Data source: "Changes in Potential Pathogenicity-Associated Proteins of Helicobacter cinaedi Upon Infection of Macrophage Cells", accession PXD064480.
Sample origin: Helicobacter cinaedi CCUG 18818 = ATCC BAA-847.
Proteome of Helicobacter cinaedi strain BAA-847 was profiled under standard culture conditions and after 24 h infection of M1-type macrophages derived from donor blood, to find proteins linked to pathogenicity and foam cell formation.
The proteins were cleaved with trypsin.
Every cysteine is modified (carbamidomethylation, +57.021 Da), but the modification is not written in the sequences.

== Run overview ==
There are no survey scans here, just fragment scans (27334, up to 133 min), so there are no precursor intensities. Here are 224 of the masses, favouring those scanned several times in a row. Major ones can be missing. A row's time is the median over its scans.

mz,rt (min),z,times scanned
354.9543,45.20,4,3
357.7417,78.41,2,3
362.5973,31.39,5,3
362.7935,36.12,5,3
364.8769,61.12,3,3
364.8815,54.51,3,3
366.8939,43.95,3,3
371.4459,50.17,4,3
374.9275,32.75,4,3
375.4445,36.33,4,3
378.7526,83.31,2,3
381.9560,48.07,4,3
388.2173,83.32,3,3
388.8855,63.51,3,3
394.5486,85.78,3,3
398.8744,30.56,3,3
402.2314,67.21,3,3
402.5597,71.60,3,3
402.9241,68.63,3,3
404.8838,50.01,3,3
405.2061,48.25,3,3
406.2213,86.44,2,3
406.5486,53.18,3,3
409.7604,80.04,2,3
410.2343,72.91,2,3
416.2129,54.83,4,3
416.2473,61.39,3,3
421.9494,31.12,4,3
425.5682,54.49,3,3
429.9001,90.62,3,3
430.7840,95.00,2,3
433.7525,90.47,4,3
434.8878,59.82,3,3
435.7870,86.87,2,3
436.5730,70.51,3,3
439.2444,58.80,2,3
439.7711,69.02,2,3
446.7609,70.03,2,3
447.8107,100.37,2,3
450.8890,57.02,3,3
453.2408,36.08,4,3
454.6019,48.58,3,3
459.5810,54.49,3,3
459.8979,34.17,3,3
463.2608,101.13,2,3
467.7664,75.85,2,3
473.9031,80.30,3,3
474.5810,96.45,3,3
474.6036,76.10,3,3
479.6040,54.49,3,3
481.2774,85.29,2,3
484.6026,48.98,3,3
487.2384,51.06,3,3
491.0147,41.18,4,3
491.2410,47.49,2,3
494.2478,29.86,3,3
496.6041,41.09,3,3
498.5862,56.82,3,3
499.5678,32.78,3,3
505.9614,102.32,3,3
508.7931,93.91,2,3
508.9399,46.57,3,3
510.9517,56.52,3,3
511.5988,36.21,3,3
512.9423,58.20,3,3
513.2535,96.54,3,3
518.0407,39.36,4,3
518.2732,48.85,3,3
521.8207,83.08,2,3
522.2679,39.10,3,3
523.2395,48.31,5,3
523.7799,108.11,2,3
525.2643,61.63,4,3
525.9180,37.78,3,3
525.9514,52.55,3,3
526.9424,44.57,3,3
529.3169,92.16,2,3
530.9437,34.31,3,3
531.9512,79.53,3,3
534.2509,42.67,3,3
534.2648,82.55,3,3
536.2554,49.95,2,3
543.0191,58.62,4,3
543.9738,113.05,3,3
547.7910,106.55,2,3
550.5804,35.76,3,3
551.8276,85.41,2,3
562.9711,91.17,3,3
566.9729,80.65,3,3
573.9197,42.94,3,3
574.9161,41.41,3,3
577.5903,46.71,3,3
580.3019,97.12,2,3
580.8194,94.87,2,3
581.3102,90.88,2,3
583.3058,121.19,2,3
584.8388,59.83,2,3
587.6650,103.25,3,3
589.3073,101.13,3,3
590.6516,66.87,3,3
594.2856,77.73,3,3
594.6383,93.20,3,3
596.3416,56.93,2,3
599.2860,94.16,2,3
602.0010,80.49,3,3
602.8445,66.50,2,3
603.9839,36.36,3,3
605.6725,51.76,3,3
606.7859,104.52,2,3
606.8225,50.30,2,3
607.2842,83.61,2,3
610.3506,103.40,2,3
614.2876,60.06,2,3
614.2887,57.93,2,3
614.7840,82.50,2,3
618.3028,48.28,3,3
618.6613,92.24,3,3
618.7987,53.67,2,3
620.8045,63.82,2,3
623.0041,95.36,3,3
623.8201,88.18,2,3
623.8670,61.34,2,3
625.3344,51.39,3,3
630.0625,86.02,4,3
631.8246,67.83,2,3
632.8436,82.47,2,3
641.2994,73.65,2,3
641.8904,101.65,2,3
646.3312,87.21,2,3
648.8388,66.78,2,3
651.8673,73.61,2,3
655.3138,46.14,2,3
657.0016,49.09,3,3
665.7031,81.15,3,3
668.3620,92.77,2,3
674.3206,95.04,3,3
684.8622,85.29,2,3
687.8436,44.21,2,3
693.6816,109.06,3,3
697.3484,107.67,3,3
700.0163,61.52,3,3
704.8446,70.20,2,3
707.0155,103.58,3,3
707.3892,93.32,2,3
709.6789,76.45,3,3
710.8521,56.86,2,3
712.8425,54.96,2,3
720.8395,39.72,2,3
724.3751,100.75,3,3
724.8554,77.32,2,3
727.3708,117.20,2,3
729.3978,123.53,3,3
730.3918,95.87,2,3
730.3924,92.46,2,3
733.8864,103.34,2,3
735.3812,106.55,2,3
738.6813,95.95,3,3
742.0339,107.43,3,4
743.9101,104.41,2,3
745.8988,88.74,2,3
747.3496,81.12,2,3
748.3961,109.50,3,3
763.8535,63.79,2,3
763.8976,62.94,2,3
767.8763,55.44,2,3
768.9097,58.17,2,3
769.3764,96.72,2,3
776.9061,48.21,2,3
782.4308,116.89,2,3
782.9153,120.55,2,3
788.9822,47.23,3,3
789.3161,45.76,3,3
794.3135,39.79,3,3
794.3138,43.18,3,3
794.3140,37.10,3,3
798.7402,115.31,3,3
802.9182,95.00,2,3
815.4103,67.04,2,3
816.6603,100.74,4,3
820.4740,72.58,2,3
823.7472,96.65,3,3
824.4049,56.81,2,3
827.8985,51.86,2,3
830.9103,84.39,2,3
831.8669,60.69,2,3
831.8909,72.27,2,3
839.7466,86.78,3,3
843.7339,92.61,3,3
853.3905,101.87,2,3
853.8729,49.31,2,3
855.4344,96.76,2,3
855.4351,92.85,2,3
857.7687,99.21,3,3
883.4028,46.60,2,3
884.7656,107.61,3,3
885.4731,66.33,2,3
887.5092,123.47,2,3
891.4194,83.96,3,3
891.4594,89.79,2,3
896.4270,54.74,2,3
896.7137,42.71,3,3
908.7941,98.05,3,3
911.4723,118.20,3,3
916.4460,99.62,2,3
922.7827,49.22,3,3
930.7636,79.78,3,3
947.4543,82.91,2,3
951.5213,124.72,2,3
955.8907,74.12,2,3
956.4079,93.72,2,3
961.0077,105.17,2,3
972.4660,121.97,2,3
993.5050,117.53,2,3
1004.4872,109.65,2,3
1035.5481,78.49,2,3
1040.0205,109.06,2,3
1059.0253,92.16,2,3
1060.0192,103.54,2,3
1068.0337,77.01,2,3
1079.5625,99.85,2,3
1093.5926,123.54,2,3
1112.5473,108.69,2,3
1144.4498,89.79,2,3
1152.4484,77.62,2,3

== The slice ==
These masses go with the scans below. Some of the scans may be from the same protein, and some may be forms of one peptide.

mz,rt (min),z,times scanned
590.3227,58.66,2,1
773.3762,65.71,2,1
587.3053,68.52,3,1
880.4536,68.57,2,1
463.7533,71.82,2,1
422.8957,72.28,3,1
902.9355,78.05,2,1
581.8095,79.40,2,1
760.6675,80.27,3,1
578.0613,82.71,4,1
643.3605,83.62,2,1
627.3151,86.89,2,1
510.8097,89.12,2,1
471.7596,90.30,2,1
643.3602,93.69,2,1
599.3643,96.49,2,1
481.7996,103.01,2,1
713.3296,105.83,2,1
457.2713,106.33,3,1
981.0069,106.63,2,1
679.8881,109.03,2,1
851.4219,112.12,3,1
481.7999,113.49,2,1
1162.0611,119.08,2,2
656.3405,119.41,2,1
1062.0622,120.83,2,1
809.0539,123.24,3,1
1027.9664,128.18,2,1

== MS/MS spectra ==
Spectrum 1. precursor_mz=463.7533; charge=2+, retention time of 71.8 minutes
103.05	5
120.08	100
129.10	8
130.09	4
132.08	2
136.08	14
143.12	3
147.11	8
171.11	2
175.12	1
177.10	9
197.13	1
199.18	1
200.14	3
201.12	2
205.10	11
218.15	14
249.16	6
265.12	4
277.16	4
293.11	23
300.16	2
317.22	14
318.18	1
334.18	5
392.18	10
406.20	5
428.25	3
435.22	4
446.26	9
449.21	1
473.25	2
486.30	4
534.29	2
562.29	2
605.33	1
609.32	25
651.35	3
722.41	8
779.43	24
Ion assignments: 147.11 [y1] | 218.15 [y2] | 317.22 [y3] | 446.26 [y4] | 609.32 [y5] | 722.41 [y6] | 779.43 [y7] | 205.10 [b2] | 318.18 [b3] | 129.10 [y1-H2O] | 130.09 [y1-NH3] | 200.14 [y2-H2O] | 201.12 [y2-NH3] | 428.25 [y4-H2O] | 177.10 [a2] | 143.12 [int GI-CO] | 171.11 [int GI] | 249.16 [int IY-CO] | 265.12 [int YE-CO] | 277.16 [int IY] | 293.11 [int YE] | 300.16 [int EVA] | 334.18 [int GIY] | 392.18 [int YEV] | 406.20 [int IYE] | 120.08 [immonium F] | 136.08 [immonium Y]
Matches:
1) FGIYEVAK | near certain
Protein: Uncharacterized protein (HCBAA847_2074, A0AAI8MPI0)

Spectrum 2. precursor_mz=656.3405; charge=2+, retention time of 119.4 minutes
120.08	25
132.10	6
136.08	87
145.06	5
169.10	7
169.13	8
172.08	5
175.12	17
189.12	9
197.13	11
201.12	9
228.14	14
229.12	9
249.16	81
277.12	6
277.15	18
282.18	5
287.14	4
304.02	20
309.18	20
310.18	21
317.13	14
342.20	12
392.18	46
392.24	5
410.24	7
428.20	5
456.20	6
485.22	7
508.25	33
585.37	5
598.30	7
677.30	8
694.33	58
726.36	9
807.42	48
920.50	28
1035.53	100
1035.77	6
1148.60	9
Ion assignments: 175.12 [y1] | 508.25 [y4] | 694.33 [y5] | 807.42 [y6] | 920.50 [y7] | 1035.53 [y8] | 1148.60 [y9] | 277.15 [b2] | 392.18 [b3] | 287.14 [y2-NH3] | 677.30 [y5-NH3] | 249.16 [a2] | 201.12 [int ID-CO] | 229.12 [int ID] | 342.20 [int IDI] | 120.08 [immonium F] | 136.08 [immonium Y]
Matches:
1) YIDILWGFER | near certain
Protein: Tetratricopeptide repeat protein (HCBAA847_0160, A0AAI8MKK9)

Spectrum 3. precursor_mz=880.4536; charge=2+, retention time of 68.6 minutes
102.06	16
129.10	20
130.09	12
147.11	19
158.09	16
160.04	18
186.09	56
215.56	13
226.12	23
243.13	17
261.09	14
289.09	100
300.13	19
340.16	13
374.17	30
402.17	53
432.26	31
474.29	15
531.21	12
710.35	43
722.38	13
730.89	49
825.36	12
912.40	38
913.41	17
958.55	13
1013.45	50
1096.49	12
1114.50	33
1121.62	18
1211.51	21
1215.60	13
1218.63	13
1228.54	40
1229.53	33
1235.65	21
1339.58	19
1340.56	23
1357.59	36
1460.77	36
Ion assignments: 147.11 [y1] | 474.29 [y4] | 958.55 [y8] | 1121.62 [y9] | 1235.65 [y10] | 1460.77 [y12] | 730.89 [y12²⁺] | 186.09 [b2] | 300.13 [b3] | 129.10 [y1-H2O] | 130.09 [y1-NH3] | 1218.63 [y10-NH3] | 722.38 [y12-NH3²⁺] | 158.09 [a2] | 340.16 [int NPQ] | 102.06 [immonium E]
Matches:
1) NANPQNYNELKDIVK | near certain
Protein: Uncharacterized protein (HCBAA847_2074, A0AAI8MPI0)

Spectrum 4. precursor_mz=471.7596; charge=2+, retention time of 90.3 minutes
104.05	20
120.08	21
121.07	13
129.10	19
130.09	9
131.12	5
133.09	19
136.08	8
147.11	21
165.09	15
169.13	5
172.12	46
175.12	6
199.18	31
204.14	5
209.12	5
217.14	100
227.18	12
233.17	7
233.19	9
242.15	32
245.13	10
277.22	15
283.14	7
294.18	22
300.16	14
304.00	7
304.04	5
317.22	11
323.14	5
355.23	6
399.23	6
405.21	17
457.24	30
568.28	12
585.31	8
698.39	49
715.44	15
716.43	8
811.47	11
Ion assignments: 147.11 [y1] | 294.18 [y2] | 457.24 [y3] | 585.31 [y4] | 698.39 [y5] | 811.47 [y6] | 245.13 [b2] | 129.10 [y1-H2O] | 130.09 [y1-NH3] | 568.28 [y4-NH3] | 217.14 [a2] | 199.18 [int IL-CO] | 227.18 [int IL] | 242.15 [int LQ] | 355.23 [int ILQ] | 405.21 [int LQY] | 104.05 [immonium M] | 120.08 [immonium F] | 136.08 [immonium Y]
Matches:
1) MILQYFK | near certain
Protein: Tetratricopeptide repeat protein (HCBAA847_0160, A0AAI8MKK9)

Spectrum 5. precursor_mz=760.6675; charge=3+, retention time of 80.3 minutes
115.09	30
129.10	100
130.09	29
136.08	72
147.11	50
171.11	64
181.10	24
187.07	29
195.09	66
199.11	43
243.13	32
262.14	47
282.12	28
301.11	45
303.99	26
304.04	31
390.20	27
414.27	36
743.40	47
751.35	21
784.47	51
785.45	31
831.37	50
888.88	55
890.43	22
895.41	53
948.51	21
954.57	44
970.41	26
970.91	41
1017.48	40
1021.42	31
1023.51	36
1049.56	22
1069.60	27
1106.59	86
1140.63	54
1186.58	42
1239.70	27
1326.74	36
Ion assignments: -
Matches: unknown

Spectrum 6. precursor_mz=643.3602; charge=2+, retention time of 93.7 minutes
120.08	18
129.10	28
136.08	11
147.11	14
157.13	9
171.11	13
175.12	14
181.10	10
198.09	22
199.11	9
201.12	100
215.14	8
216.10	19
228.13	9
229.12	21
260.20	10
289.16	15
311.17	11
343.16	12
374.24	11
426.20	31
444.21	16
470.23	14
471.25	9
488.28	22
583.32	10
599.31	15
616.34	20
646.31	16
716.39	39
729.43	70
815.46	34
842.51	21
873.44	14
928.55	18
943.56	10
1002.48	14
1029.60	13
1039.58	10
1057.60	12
Ion assignments: 147.11 [y1] | 260.20 [y2] | 374.24 [y3] | 488.28 [y4] | 616.34 [y5] | 729.43 [y6] | 842.51 [y7] | 943.56 [y8] | 1057.60 [y9] | 229.12 [b2] | 343.16 [b3] | 444.21 [b4] | 129.10 [y1-H2O] | 471.25 [y4-NH3] | 599.31 [y5-NH3] | 1039.58 [y9-H2O] | 426.20 [b4-H2O] | 201.12 [a2] | 198.09 [int NT-H2O] | 215.14 [int TI] | 216.10 [int NT] | 228.13 [int IN] | 470.23 [int LQNN]
Matches:
1) DINTILQNNIK | near certain
Protein: Uncharacterized protein (HCBAA847_1442, A0AAI8MJK1)

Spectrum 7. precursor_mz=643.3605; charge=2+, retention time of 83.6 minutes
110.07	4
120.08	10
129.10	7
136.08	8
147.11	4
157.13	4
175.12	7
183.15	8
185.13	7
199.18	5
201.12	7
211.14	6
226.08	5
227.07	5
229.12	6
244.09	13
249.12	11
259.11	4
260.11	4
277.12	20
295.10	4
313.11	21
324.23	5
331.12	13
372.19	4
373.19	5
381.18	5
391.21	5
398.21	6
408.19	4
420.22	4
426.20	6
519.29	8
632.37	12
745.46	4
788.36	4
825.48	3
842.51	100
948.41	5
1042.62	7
The same precursor as scan 6, but 10 min earlier. The peaks in common include that scan's b2, y1 and y7.
Ion assignments: 147.11 [y1] | 842.51 [y7] | 229.12 [b2] | 129.10 [y1-H2O] | 825.48 [y7-NH3] | 426.20 [b4-H2O] | 201.12 [a2]
Matches:
1) DINTILQNNIK | very likely
Protein: Uncharacterized protein (HCBAA847_1442, A0AAI8MJK1)

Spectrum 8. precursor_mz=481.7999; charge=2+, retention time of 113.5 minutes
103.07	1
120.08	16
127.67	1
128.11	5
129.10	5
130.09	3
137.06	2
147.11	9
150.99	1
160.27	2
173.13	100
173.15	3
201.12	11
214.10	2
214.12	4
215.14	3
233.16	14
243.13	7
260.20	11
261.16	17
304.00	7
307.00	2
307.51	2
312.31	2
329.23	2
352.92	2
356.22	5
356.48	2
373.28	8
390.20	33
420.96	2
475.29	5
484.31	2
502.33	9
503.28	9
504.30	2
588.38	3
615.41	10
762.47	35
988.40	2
Ion assignments: 147.11 [y1] | 260.20 [y2] | 373.28 [y3] | 502.33 [y4] | 615.41 [y5] | 762.47 [y6] | 201.12 [b2] | 129.10 [y1-H2O] | 130.09 [y1-NH3] | 484.31 [y4-H2O] | 173.13 [a2] | 215.14 [int LE-CO] | 233.16 [int IF-CO] | 243.13 [int LE] | 261.16 [int IF] | 356.22 [int LEI] | 390.20 [int FLE] | 503.28 [int IFLE] | 120.08 [immonium F]
Matches:
1) SIFLEILK | near certain
Protein: Tetratricopeptide repeat protein (HCBAA847_0160, A0AAI8MKK9)

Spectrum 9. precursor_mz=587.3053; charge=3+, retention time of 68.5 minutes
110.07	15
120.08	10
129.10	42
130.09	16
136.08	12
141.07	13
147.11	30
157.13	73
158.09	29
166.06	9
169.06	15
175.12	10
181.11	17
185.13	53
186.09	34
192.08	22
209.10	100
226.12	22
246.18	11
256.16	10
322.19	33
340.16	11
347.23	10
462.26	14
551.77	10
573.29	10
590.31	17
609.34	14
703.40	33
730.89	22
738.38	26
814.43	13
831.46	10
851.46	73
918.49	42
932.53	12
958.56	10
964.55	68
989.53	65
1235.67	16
The same neutral mass as scan 3, in a different charge state and at about the same time. The peaks in common include scan 3's b2, y1, y8, y10 and y12²⁺.
Ion assignments: 147.11 [y1] | 246.18 [y2] | 958.56 [y8] | 1235.67 [y10] | 730.89 [y12²⁺] | 186.09 [b2] | 129.10 [y1-H2O] | 130.09 [y1-NH3] | 814.43 [y14-H2O²⁺] | 169.06 [b2-NH3] | 158.09 [a2] | 340.16 [int NPQ] | 136.08 [immonium Y]
Matches:
1) NANPQNYNELKDIVK | very likely
Protein: Uncharacterized protein (HCBAA847_2074, A0AAI8MPI0)

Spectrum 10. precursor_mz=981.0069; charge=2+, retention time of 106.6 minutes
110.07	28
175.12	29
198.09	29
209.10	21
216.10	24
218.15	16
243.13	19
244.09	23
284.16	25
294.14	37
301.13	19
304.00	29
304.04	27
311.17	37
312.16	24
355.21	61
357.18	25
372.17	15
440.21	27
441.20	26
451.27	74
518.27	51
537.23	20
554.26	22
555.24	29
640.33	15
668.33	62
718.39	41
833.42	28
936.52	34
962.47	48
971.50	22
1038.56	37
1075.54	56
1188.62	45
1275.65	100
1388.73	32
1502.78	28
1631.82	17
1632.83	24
Ion assignments: -
Matches: none found

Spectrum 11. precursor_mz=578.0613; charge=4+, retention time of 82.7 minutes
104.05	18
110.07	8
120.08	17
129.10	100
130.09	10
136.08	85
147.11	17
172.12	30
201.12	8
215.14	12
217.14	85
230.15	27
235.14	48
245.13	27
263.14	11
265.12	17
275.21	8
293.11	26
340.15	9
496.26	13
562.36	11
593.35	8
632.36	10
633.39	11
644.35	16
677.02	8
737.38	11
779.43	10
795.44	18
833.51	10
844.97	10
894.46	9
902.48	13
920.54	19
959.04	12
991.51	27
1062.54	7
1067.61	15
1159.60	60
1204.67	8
Ion assignments: -
Matches: none found
Part of the spectrum fits: MLVTKPAPDFTAEAIK (3+), giving 147.11 [y1] | 245.13 [b2] | 632.36 [y6] | 779.43 [y7] | 894.46 [y8] | 991.51 [y9] | 1062.54 [y10] | 1159.60 [y11]

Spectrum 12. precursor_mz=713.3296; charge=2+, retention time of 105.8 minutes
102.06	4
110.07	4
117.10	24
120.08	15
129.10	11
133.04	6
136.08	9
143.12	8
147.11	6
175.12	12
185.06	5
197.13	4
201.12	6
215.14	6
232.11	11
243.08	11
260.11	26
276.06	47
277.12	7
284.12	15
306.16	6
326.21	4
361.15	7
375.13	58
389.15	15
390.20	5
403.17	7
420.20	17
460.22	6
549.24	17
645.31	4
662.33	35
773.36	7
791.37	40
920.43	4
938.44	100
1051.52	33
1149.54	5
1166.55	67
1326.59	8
Ion assignments: 175.12 [y1] | 306.16 [y2] | 420.20 [y3] | 549.24 [y4] | 662.33 [y5] | 791.37 [y6] | 938.44 [y7] | 1051.52 [y8] | 1166.55 [y9] | 1326.59 [y10] | 260.11 [b2] | 375.13 [b3] | 403.17 [y3-NH3] | 773.36 [y6-H2O] | 920.43 [y7-H2O] | 232.11 [a2] | 276.06 [int CD] | 277.12 [int FE] | 389.15 [int CDI] | 390.20 [int IFE] | 102.06 [immonium E] | 120.08 [immonium F] | 133.04 [immonium C(cam)]
Matches:
1) VCDIFELENMR | near certain
Protein: Tetratricopeptide repeat protein (HCBAA847_0160, A0AAI8MKK9)

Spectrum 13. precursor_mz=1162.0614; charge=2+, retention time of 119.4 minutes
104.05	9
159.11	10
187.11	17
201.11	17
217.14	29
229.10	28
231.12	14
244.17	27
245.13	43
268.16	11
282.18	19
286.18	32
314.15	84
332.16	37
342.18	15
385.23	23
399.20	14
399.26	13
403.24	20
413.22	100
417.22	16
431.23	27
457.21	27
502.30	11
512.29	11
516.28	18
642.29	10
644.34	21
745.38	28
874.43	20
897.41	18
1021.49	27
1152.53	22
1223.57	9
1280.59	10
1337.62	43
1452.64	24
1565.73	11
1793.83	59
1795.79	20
Ion assignments: -
Matches: no reliable match

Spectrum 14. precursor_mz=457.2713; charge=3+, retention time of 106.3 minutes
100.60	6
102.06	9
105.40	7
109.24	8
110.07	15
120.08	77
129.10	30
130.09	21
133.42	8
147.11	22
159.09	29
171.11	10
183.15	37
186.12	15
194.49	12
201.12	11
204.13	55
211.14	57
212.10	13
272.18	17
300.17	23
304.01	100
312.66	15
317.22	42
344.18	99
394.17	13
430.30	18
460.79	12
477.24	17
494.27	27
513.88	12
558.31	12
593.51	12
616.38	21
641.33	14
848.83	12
Ion assignments: 147.11 [y1] | 204.13 [y2] | 317.22 [y3] | 430.30 [y4] | 616.38 [y5] | 494.27 [b4] | 641.33 [b5] | 129.10 [y1-H2O] | 130.09 [y1-NH3] | 186.12 [y2-H2O] | 477.24 [b4-NH3] | 312.66 [b5-NH3²⁺] | 171.11 [int LG] | 272.18 [int LW-CO] | 300.17 [int LW] | 110.07 [immonium H] | 120.08 [immonium F] | 159.09 [immonium W]
Matches:
1) KLDHFLWILGK | near certain
Protein: Uncharacterized protein (HCBAA847_2074, A0AAI8MPI0)

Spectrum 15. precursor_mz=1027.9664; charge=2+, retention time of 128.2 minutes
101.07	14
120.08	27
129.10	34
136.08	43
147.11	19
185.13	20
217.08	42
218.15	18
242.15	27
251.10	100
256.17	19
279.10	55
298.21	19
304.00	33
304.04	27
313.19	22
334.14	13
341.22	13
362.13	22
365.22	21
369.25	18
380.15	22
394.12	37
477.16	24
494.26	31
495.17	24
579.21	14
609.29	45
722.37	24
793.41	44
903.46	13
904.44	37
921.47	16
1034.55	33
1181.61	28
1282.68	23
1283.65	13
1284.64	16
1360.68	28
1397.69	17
Ion assignments: 147.11 [y1] | 218.15 [y2] | 365.22 [y3] | 494.26 [y4] | 609.29 [y5] | 722.37 [y6] | 793.41 [y7] | 921.47 [y8] | 1034.55 [y9] | 1181.61 [y10] | 1282.68 [y11] | 1397.69 [y12] | 279.10 [b2] | 394.12 [b3] | 495.17 [b4] | 129.10 [y1-H2O] | 903.46 [y8-H2O] | 904.44 [y8-NH3] | 477.16 [b4-H2O] | 251.10 [a2] | 185.13 [int AI] | 217.08 [int DT] | 242.15 [int LQ] | 313.19 [int LQA] | 362.13 [int YDT-H2O] | 380.15 [int YDT] | 101.07 [immonium Q] | 120.08 [immonium F] | 136.08 [immonium Y]
Matches:
1) DYDTYDTFLQAIDEFAK | near certain
Protein: Uncharacterized protein (HCBAA847_2074, A0AAI8MPI0)

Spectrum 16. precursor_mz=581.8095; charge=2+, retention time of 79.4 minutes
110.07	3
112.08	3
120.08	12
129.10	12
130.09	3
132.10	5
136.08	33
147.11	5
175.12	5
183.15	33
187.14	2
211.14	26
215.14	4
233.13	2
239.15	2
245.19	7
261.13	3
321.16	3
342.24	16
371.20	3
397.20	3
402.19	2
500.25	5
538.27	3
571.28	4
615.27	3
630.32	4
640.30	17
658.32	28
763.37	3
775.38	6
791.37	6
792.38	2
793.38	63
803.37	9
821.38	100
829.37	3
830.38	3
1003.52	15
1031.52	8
Ion assignments: 132.10 [y1] | 245.19 [y2] | 342.24 [y3] | 371.20 [b3] | 500.25 [b4] | 571.28 [b5] | 658.32 [b6] | 821.38 [b7] | 1031.52 [b9] | 239.15 [b2-NH3] | 640.30 [b6-H2O] | 803.37 [b7-H2O] | 402.19 [b7-H2O²⁺] | 630.32 [a6] | 793.38 [a7] | 1003.52 [a9] | 183.15 [int PL-CO] | 211.14 [int PL] | 233.13 [int YP-CO] | 261.13 [int YP] | 136.08 [immonium Y]
Matches:
1) VRDEASYPLL | near certain
Protein: Tetratricopeptide repeat protein (HCBAA847_0160, A0AAI8MKK9)

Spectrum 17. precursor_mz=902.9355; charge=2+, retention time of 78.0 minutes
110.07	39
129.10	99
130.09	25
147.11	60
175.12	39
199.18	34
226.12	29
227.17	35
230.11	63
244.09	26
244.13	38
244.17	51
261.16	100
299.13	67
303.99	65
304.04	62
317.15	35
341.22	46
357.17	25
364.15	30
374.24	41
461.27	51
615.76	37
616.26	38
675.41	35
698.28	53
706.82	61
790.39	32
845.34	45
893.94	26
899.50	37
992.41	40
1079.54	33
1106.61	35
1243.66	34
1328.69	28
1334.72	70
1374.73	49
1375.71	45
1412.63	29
Ion assignments: 147.11 [y1] | 261.16 [y2] | 374.24 [y3] | 461.27 [y4] | 675.41 [y6] | 1106.61 [y9] | 1243.66 [y10] | 698.28 [b6] | 845.34 [b7] | 992.41 [b8] | 615.76 [b10²⁺] | 129.10 [y1-H2O] | 130.09 [y1-NH3] | 244.13 [y2-NH3] | 1412.63 [b12-H2O] | 706.82 [b12-H2O²⁺] | 893.94 [precursor-NH3²⁺] | 230.11 [int TQ] | 299.13 [int STQ-H2O] | 317.15 [int STQ] | 110.07 [immonium H] | 616.26 [b10²⁺ isotope]
Matches:
1) DSTQEHFFHTLSLNK with an M+1 precursor | near certain
Protein: Tetratricopeptide repeat protein (HCBAA847_0160, A0AAI8MKK9)

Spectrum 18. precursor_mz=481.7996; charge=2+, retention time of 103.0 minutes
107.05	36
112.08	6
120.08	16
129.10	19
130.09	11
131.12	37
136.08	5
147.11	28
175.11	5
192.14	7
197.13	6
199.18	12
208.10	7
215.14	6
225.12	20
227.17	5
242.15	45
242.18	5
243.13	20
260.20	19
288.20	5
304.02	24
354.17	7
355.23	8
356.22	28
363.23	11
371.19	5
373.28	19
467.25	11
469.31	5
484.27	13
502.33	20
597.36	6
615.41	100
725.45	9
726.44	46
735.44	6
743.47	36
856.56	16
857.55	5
Same precursor as scan 8, but 10 min earlier. Shared peaks include scan 8's y1, y2, y3, y4 and y5.
Ion assignments: 147.11 [y1] | 260.20 [y2] | 373.28 [y3] | 502.33 [y4] | 615.41 [y5] | 129.10 [y1-H2O] | 130.09 [y1-NH3] | 857.55 [y7-H2O] | 356.22 [int LEI] | 120.08 [immonium F]
Matches:
1) SIFLEILK | near certain
Protein: Tetratricopeptide repeat protein (HCBAA847_0160, A0AAI8MKK9)

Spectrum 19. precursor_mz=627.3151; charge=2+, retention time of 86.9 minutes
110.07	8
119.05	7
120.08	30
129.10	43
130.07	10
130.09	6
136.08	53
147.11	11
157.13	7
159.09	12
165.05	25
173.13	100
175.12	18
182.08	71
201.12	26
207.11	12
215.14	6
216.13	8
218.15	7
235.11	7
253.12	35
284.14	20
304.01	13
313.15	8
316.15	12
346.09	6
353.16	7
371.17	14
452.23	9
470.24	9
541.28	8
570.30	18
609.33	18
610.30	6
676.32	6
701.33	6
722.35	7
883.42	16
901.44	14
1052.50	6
Ion assignments: -
Matches: unassigned

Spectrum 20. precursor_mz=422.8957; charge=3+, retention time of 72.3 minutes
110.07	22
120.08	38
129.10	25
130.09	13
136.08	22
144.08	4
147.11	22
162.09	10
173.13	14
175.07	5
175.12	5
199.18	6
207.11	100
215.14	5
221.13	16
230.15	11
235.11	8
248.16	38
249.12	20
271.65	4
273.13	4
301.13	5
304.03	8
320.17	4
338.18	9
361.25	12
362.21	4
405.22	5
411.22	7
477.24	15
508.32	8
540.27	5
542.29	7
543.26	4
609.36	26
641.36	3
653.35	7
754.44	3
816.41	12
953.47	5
Ion assignments: 147.11 [y1] | 248.16 [y2] | 411.22 [y3] | 540.27 [y4] | 653.35 [y5] | 816.41 [y6] | 953.47 [y7] | 477.24 [y7²⁺] | 129.10 [y1-H2O] | 130.09 [y1-NH3] | 230.15 [y2-H2O] | 173.13 [a2] | 320.17 [int SLH-H2O] | 338.18 [int SLH] | 110.07 [immonium H] | 136.08 [immonium Y]
Matches:
1) ISLHYLEYTK | near certain
Protein: RQC P-site tRNA stabilizing factor (rqcP, A0AAI8MM44)

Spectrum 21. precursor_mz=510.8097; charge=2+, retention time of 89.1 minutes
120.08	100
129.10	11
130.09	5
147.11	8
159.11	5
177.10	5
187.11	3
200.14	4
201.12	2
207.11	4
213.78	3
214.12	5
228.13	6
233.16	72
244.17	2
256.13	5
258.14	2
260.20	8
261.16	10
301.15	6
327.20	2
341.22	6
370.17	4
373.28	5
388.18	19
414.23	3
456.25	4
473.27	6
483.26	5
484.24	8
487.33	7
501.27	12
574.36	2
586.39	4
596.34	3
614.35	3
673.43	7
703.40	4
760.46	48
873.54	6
Ion assignments: 147.11 [y1] | 260.20 [y2] | 373.28 [y3] | 487.33 [y4] | 244.17 [y4²⁺] | 586.39 [y5] | 673.43 [y6] | 760.46 [y7] | 873.54 [y8] | 261.16 [b2] | 129.10 [y1-H2O] | 130.09 [y1-NH3] | 233.16 [a2] | 159.11 [int SV-CO] | 187.11 [int SV] | 200.14 [int NI-CO] | 201.12 [int LS] | 214.12 [int VN] | 228.13 [int NI] | 301.15 [int SVN] | 327.20 [int VNI] | 341.22 [int NIL] | 388.18 [int SSVN] | 414.23 [int SVNI] | 120.08 [immonium F]
Matches:
1) FLSSVNILK | near certain
Protein: RQC P-site tRNA stabilizing factor (rqcP, A0AAI8MM44)

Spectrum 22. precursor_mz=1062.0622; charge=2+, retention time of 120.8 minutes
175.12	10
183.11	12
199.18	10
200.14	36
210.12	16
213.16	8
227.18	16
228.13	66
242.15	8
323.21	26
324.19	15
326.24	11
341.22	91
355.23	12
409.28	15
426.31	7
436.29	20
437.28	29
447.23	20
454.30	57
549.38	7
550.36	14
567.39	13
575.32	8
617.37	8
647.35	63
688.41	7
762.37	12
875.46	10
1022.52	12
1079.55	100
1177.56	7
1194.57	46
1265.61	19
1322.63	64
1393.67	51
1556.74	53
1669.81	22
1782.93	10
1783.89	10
Ion assignments: -
Matches: no reliable match

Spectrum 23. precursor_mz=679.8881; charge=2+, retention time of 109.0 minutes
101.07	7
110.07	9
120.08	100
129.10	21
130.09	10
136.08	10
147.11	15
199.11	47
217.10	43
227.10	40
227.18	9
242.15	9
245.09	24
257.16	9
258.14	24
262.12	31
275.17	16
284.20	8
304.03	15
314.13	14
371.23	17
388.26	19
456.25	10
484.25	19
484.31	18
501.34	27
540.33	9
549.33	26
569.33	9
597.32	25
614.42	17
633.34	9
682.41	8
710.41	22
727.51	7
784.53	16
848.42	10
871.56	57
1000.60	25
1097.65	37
Ion assignments: 147.11 [y1] | 275.17 [y2] | 388.26 [y3] | 501.34 [y4] | 614.42 [y5] | 727.51 [y6] | 784.53 [y7] | 871.56 [y8] | 1000.60 [y9] | 1097.65 [y10] | 549.33 [y10²⁺] | 262.12 [b2] | 129.10 [y1-H2O] | 130.09 [y1-NH3] | 257.16 [y2-H2O] | 258.14 [y2-NH3] | 371.23 [y3-NH3] | 484.31 [y4-NH3] | 540.33 [y10-H2O²⁺] | 245.09 [b2-NH3] | 199.11 [int PE-CO] | 227.10 [int PE] | 227.18 [int LI] | 242.15 [int LQ] | 284.20 [int GLI] | 314.13 [int PES] | 101.07 [immonium Q] | 120.08 [immonium F]
Matches:
1) FNPESGLILLQK | near certain
Protein: Uncharacterized protein (HCBAA847_1442, A0AAI8MJK1)

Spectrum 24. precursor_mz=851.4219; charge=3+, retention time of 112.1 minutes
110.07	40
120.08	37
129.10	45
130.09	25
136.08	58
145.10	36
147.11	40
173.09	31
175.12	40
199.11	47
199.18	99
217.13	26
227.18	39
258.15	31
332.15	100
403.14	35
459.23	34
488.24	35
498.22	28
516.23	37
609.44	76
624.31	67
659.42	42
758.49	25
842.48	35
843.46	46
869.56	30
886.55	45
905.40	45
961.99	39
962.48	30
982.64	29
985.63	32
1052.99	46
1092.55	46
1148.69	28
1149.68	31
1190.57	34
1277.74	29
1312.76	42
Ion assignments: -
Matches: no peptide assigned

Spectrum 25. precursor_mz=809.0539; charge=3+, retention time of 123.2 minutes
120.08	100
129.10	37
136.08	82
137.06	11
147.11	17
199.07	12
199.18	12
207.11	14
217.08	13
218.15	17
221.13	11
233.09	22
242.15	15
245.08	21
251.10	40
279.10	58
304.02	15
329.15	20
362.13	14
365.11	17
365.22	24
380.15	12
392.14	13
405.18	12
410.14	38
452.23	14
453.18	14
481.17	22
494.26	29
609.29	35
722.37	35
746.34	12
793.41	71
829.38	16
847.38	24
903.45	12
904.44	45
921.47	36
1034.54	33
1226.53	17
Against scan 15, the neutral mass is about 370.22 Da heavier. The peaks in common include that scan's y2, y3, y4, y5, y6, y7, y8 and y9.
Ion assignments: 147.11 [y1] | 218.15 [y2] | 365.22 [y3] | 494.26 [y4] | 609.29 [y5] | 722.37 [y6] | 793.41 [y7] | 921.47 [y8] | 1034.54 [y9] | 129.10 [y1-H2O] | 903.45 [y8-H2O] | 904.44 [y8-NH3] | 452.23 [y8-H2O²⁺] | 746.34 [b6-H2O] | 847.38 [b7-H2O] | 1226.53 [b10-H2O] | 199.07 [int DT-H2O] | 217.08 [int DT] | 242.15 [int LQ] | 245.08 [int DE] | 251.10 [int DY-CO] | 279.10 [int DY] | 362.13 [int YDT-H2O] | 380.15 [int YDT] | 392.14 [int DEF] | 120.08 [immonium F] | 136.08 [immonium Y]
Matches:
1) ELKDYDTYDTFLQAIDEFAK | very likely
Protein: Uncharacterized protein (HCBAA847_2074, A0AAI8MPI0)

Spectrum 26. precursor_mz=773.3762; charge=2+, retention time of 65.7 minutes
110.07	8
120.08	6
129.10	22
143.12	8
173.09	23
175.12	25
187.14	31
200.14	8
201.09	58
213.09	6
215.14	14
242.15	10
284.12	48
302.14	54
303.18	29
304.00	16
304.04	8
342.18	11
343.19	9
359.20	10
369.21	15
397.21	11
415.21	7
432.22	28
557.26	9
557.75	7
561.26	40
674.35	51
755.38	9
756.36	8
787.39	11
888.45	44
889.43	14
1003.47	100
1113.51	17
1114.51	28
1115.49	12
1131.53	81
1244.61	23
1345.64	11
Ion assignments: 175.12 [y1] | 303.18 [y2] | 432.22 [y3] | 561.26 [y4] | 674.35 [y5] | 888.45 [y7] | 1003.47 [y8] | 1131.53 [y9] | 1244.61 [y10] | 1345.64 [y11] | 201.09 [b2] | 302.14 [b3] | 415.21 [b4] | 1114.51 [b10] | 1113.51 [y9-H2O] | 557.26 [y9-H2O²⁺] | 557.75 [y9-NH3²⁺] | 284.12 [b3-H2O] | 397.21 [b4-H2O] | 173.09 [a2] | 187.14 [int TL-CO] | 215.14 [int TL] | 242.15 [int LQ]
Matches:
1) AETLQDDVIEEQR | near certain
Protein: Sulfur carrier protein FdhD (fdhD, A0ABN0BA01)

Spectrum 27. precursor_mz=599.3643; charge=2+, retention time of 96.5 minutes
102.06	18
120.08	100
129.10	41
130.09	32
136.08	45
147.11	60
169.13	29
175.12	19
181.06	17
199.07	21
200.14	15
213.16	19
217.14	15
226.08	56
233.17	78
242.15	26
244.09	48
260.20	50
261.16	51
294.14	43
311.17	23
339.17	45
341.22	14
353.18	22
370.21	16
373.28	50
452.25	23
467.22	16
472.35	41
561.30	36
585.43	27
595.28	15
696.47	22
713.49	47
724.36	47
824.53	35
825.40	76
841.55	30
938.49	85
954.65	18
Ion assignments: 147.11 [y1] | 260.20 [y2] | 373.28 [y3] | 472.35 [y4] | 585.43 [y5] | 713.49 [y6] | 841.55 [y7] | 244.09 [b2] | 129.10 [y1-H2O] | 130.09 [y1-NH3] | 696.47 [y6-NH3] | 824.53 [y7-NH3] | 226.08 [b2-H2O] | 339.17 [b3-H2O] | 467.22 [b4-H2O] | 595.28 [b5-H2O] | 102.06 [a1] | 213.16 [int IV] | 242.15 [int LQ] | 341.22 [int QIV] | 370.21 [int LQQ]
Matches:
1) ENLQQIVLLK | near certain
Protein: Uncharacterized protein (HCBAA847_2074, A0AAI8MPI0)

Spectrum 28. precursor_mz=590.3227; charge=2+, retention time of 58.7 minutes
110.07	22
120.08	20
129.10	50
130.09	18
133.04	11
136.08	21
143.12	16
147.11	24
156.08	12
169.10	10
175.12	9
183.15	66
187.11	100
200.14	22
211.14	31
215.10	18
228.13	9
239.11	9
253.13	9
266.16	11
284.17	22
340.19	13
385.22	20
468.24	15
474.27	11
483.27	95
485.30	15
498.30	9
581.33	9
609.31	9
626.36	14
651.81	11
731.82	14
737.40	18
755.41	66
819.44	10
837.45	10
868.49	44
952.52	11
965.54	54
Ion assignments: 147.11 [y1] | 284.17 [y2] | 385.22 [y3] | 498.30 [y4] | 626.36 [y5] | 755.41 [y6] | 868.49 [y7] | 965.54 [y8] | 483.27 [y8²⁺] | 215.10 [b2] | 129.10 [y1-H2O] | 130.09 [y1-NH3] | 266.16 [y2-H2O] | 737.40 [y6-H2O] | 474.27 [y8-H2O²⁺] | 187.11 [a2] | 183.15 [int PL-CO] | 211.14 [int PL] | 239.11 [int TH] | 340.19 [int PLE] | 468.24 [int PLEQ] | 581.33 [int PLEQI] | 110.07 [immonium H]
Matches:
1) DVPLEQITHK | near certain
Protein: Tetratricopeptide repeat protein (HCBAA847_0160, A0AAI8MKK9)

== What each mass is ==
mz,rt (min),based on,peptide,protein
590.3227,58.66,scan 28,DVPLEQITHK,Tetratricopeptide repeat protein (A0AAI8MKK9)
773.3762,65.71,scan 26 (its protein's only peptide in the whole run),AETLQDDVIEEQR,fdhD (rests on one peptide)
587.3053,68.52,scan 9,NANPQNYNELKDIVK,Uncharacterized protein (A0AAI8MPI0)
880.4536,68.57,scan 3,NANPQNYNELKDIVK,Uncharacterized protein (A0AAI8MPI0)
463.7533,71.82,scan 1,FGIYEVAK,Uncharacterized protein (A0AAI8MPI0)
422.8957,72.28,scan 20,ISLHYLEYTK,rqcP
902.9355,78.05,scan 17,DSTQEHFFHTLSLNK with an M+1 precursor,Tetratricopeptide repeat protein (A0AAI8MKK9)
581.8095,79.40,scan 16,VRDEASYPLL,Tetratricopeptide repeat protein (A0AAI8MKK9)
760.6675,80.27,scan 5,unlabelled,-
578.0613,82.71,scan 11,unlabelled,-
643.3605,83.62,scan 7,DINTILQNNIK,Uncharacterized protein (A0AAI8MJK1)
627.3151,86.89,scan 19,unlabelled,-
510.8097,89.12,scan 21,FLSSVNILK,rqcP
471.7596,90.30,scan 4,MILQYFK,Tetratricopeptide repeat protein (A0AAI8MKK9)
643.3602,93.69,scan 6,DINTILQNNIK,Uncharacterized protein (A0AAI8MJK1)
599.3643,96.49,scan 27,ENLQQIVLLK,Uncharacterized protein (A0AAI8MPI0)
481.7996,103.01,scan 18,SIFLEILK,Tetratricopeptide repeat protein (A0AAI8MKK9)
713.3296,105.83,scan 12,VCDIFELENMR,Tetratricopeptide repeat protein (A0AAI8MKK9)
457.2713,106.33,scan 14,KLDHFLWILGK,Uncharacterized protein (A0AAI8MPI0)
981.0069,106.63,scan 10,unlabelled,-
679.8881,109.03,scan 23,FNPESGLILLQK,Uncharacterized protein (A0AAI8MJK1)
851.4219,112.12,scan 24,unlabelled,-
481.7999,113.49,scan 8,SIFLEILK,Tetratricopeptide repeat protein (A0AAI8MKK9)
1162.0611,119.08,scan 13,unlabelled,-
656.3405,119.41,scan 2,YIDILWGFER,Tetratricopeptide repeat protein (A0AAI8MKK9)
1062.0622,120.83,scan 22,unlabelled,-
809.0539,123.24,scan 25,ELKDYDTYDTFLQAIDEFAK,Uncharacterized protein (A0AAI8MPI0)
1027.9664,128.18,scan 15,DYDTYDTFLQAIDEFAK,Uncharacterized protein (A0AAI8MPI0)

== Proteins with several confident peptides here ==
- Scans 1, 3, 9, 14, 15, 25 and 27: 6 peptides of Uncharacterized protein (HCBAA847_2074, A0AAI8MPI0). These scans cover residues 50-59, 74-81, 98-112, 189-208 and 222-232 of its 239 residues.
- Scans 2, 4, 8, 12, 16, 17, 18 and 28: 7 peptides of Tetratricopeptide repeat protein (HCBAA847_0160, A0AAI8MKK9). These scans cover residues 127-134, 182-196, 232-238, 258-267, 269-278, 295-305 and 355-364 of its 364 residues.
- Scans 6, 7 and 23: 2 peptides of Uncharacterized protein (HCBAA847_1442, A0AAI8MJK1). These scans cover residues 134-144 and 225-236 of its 959 residues.
- Scans 20 and 21: 2 peptides of RQC P-site tRNA stabilizing factor (rqcP, A0AAI8MM44). These scans cover residues 6-14 and 47-56 of its 86 residues.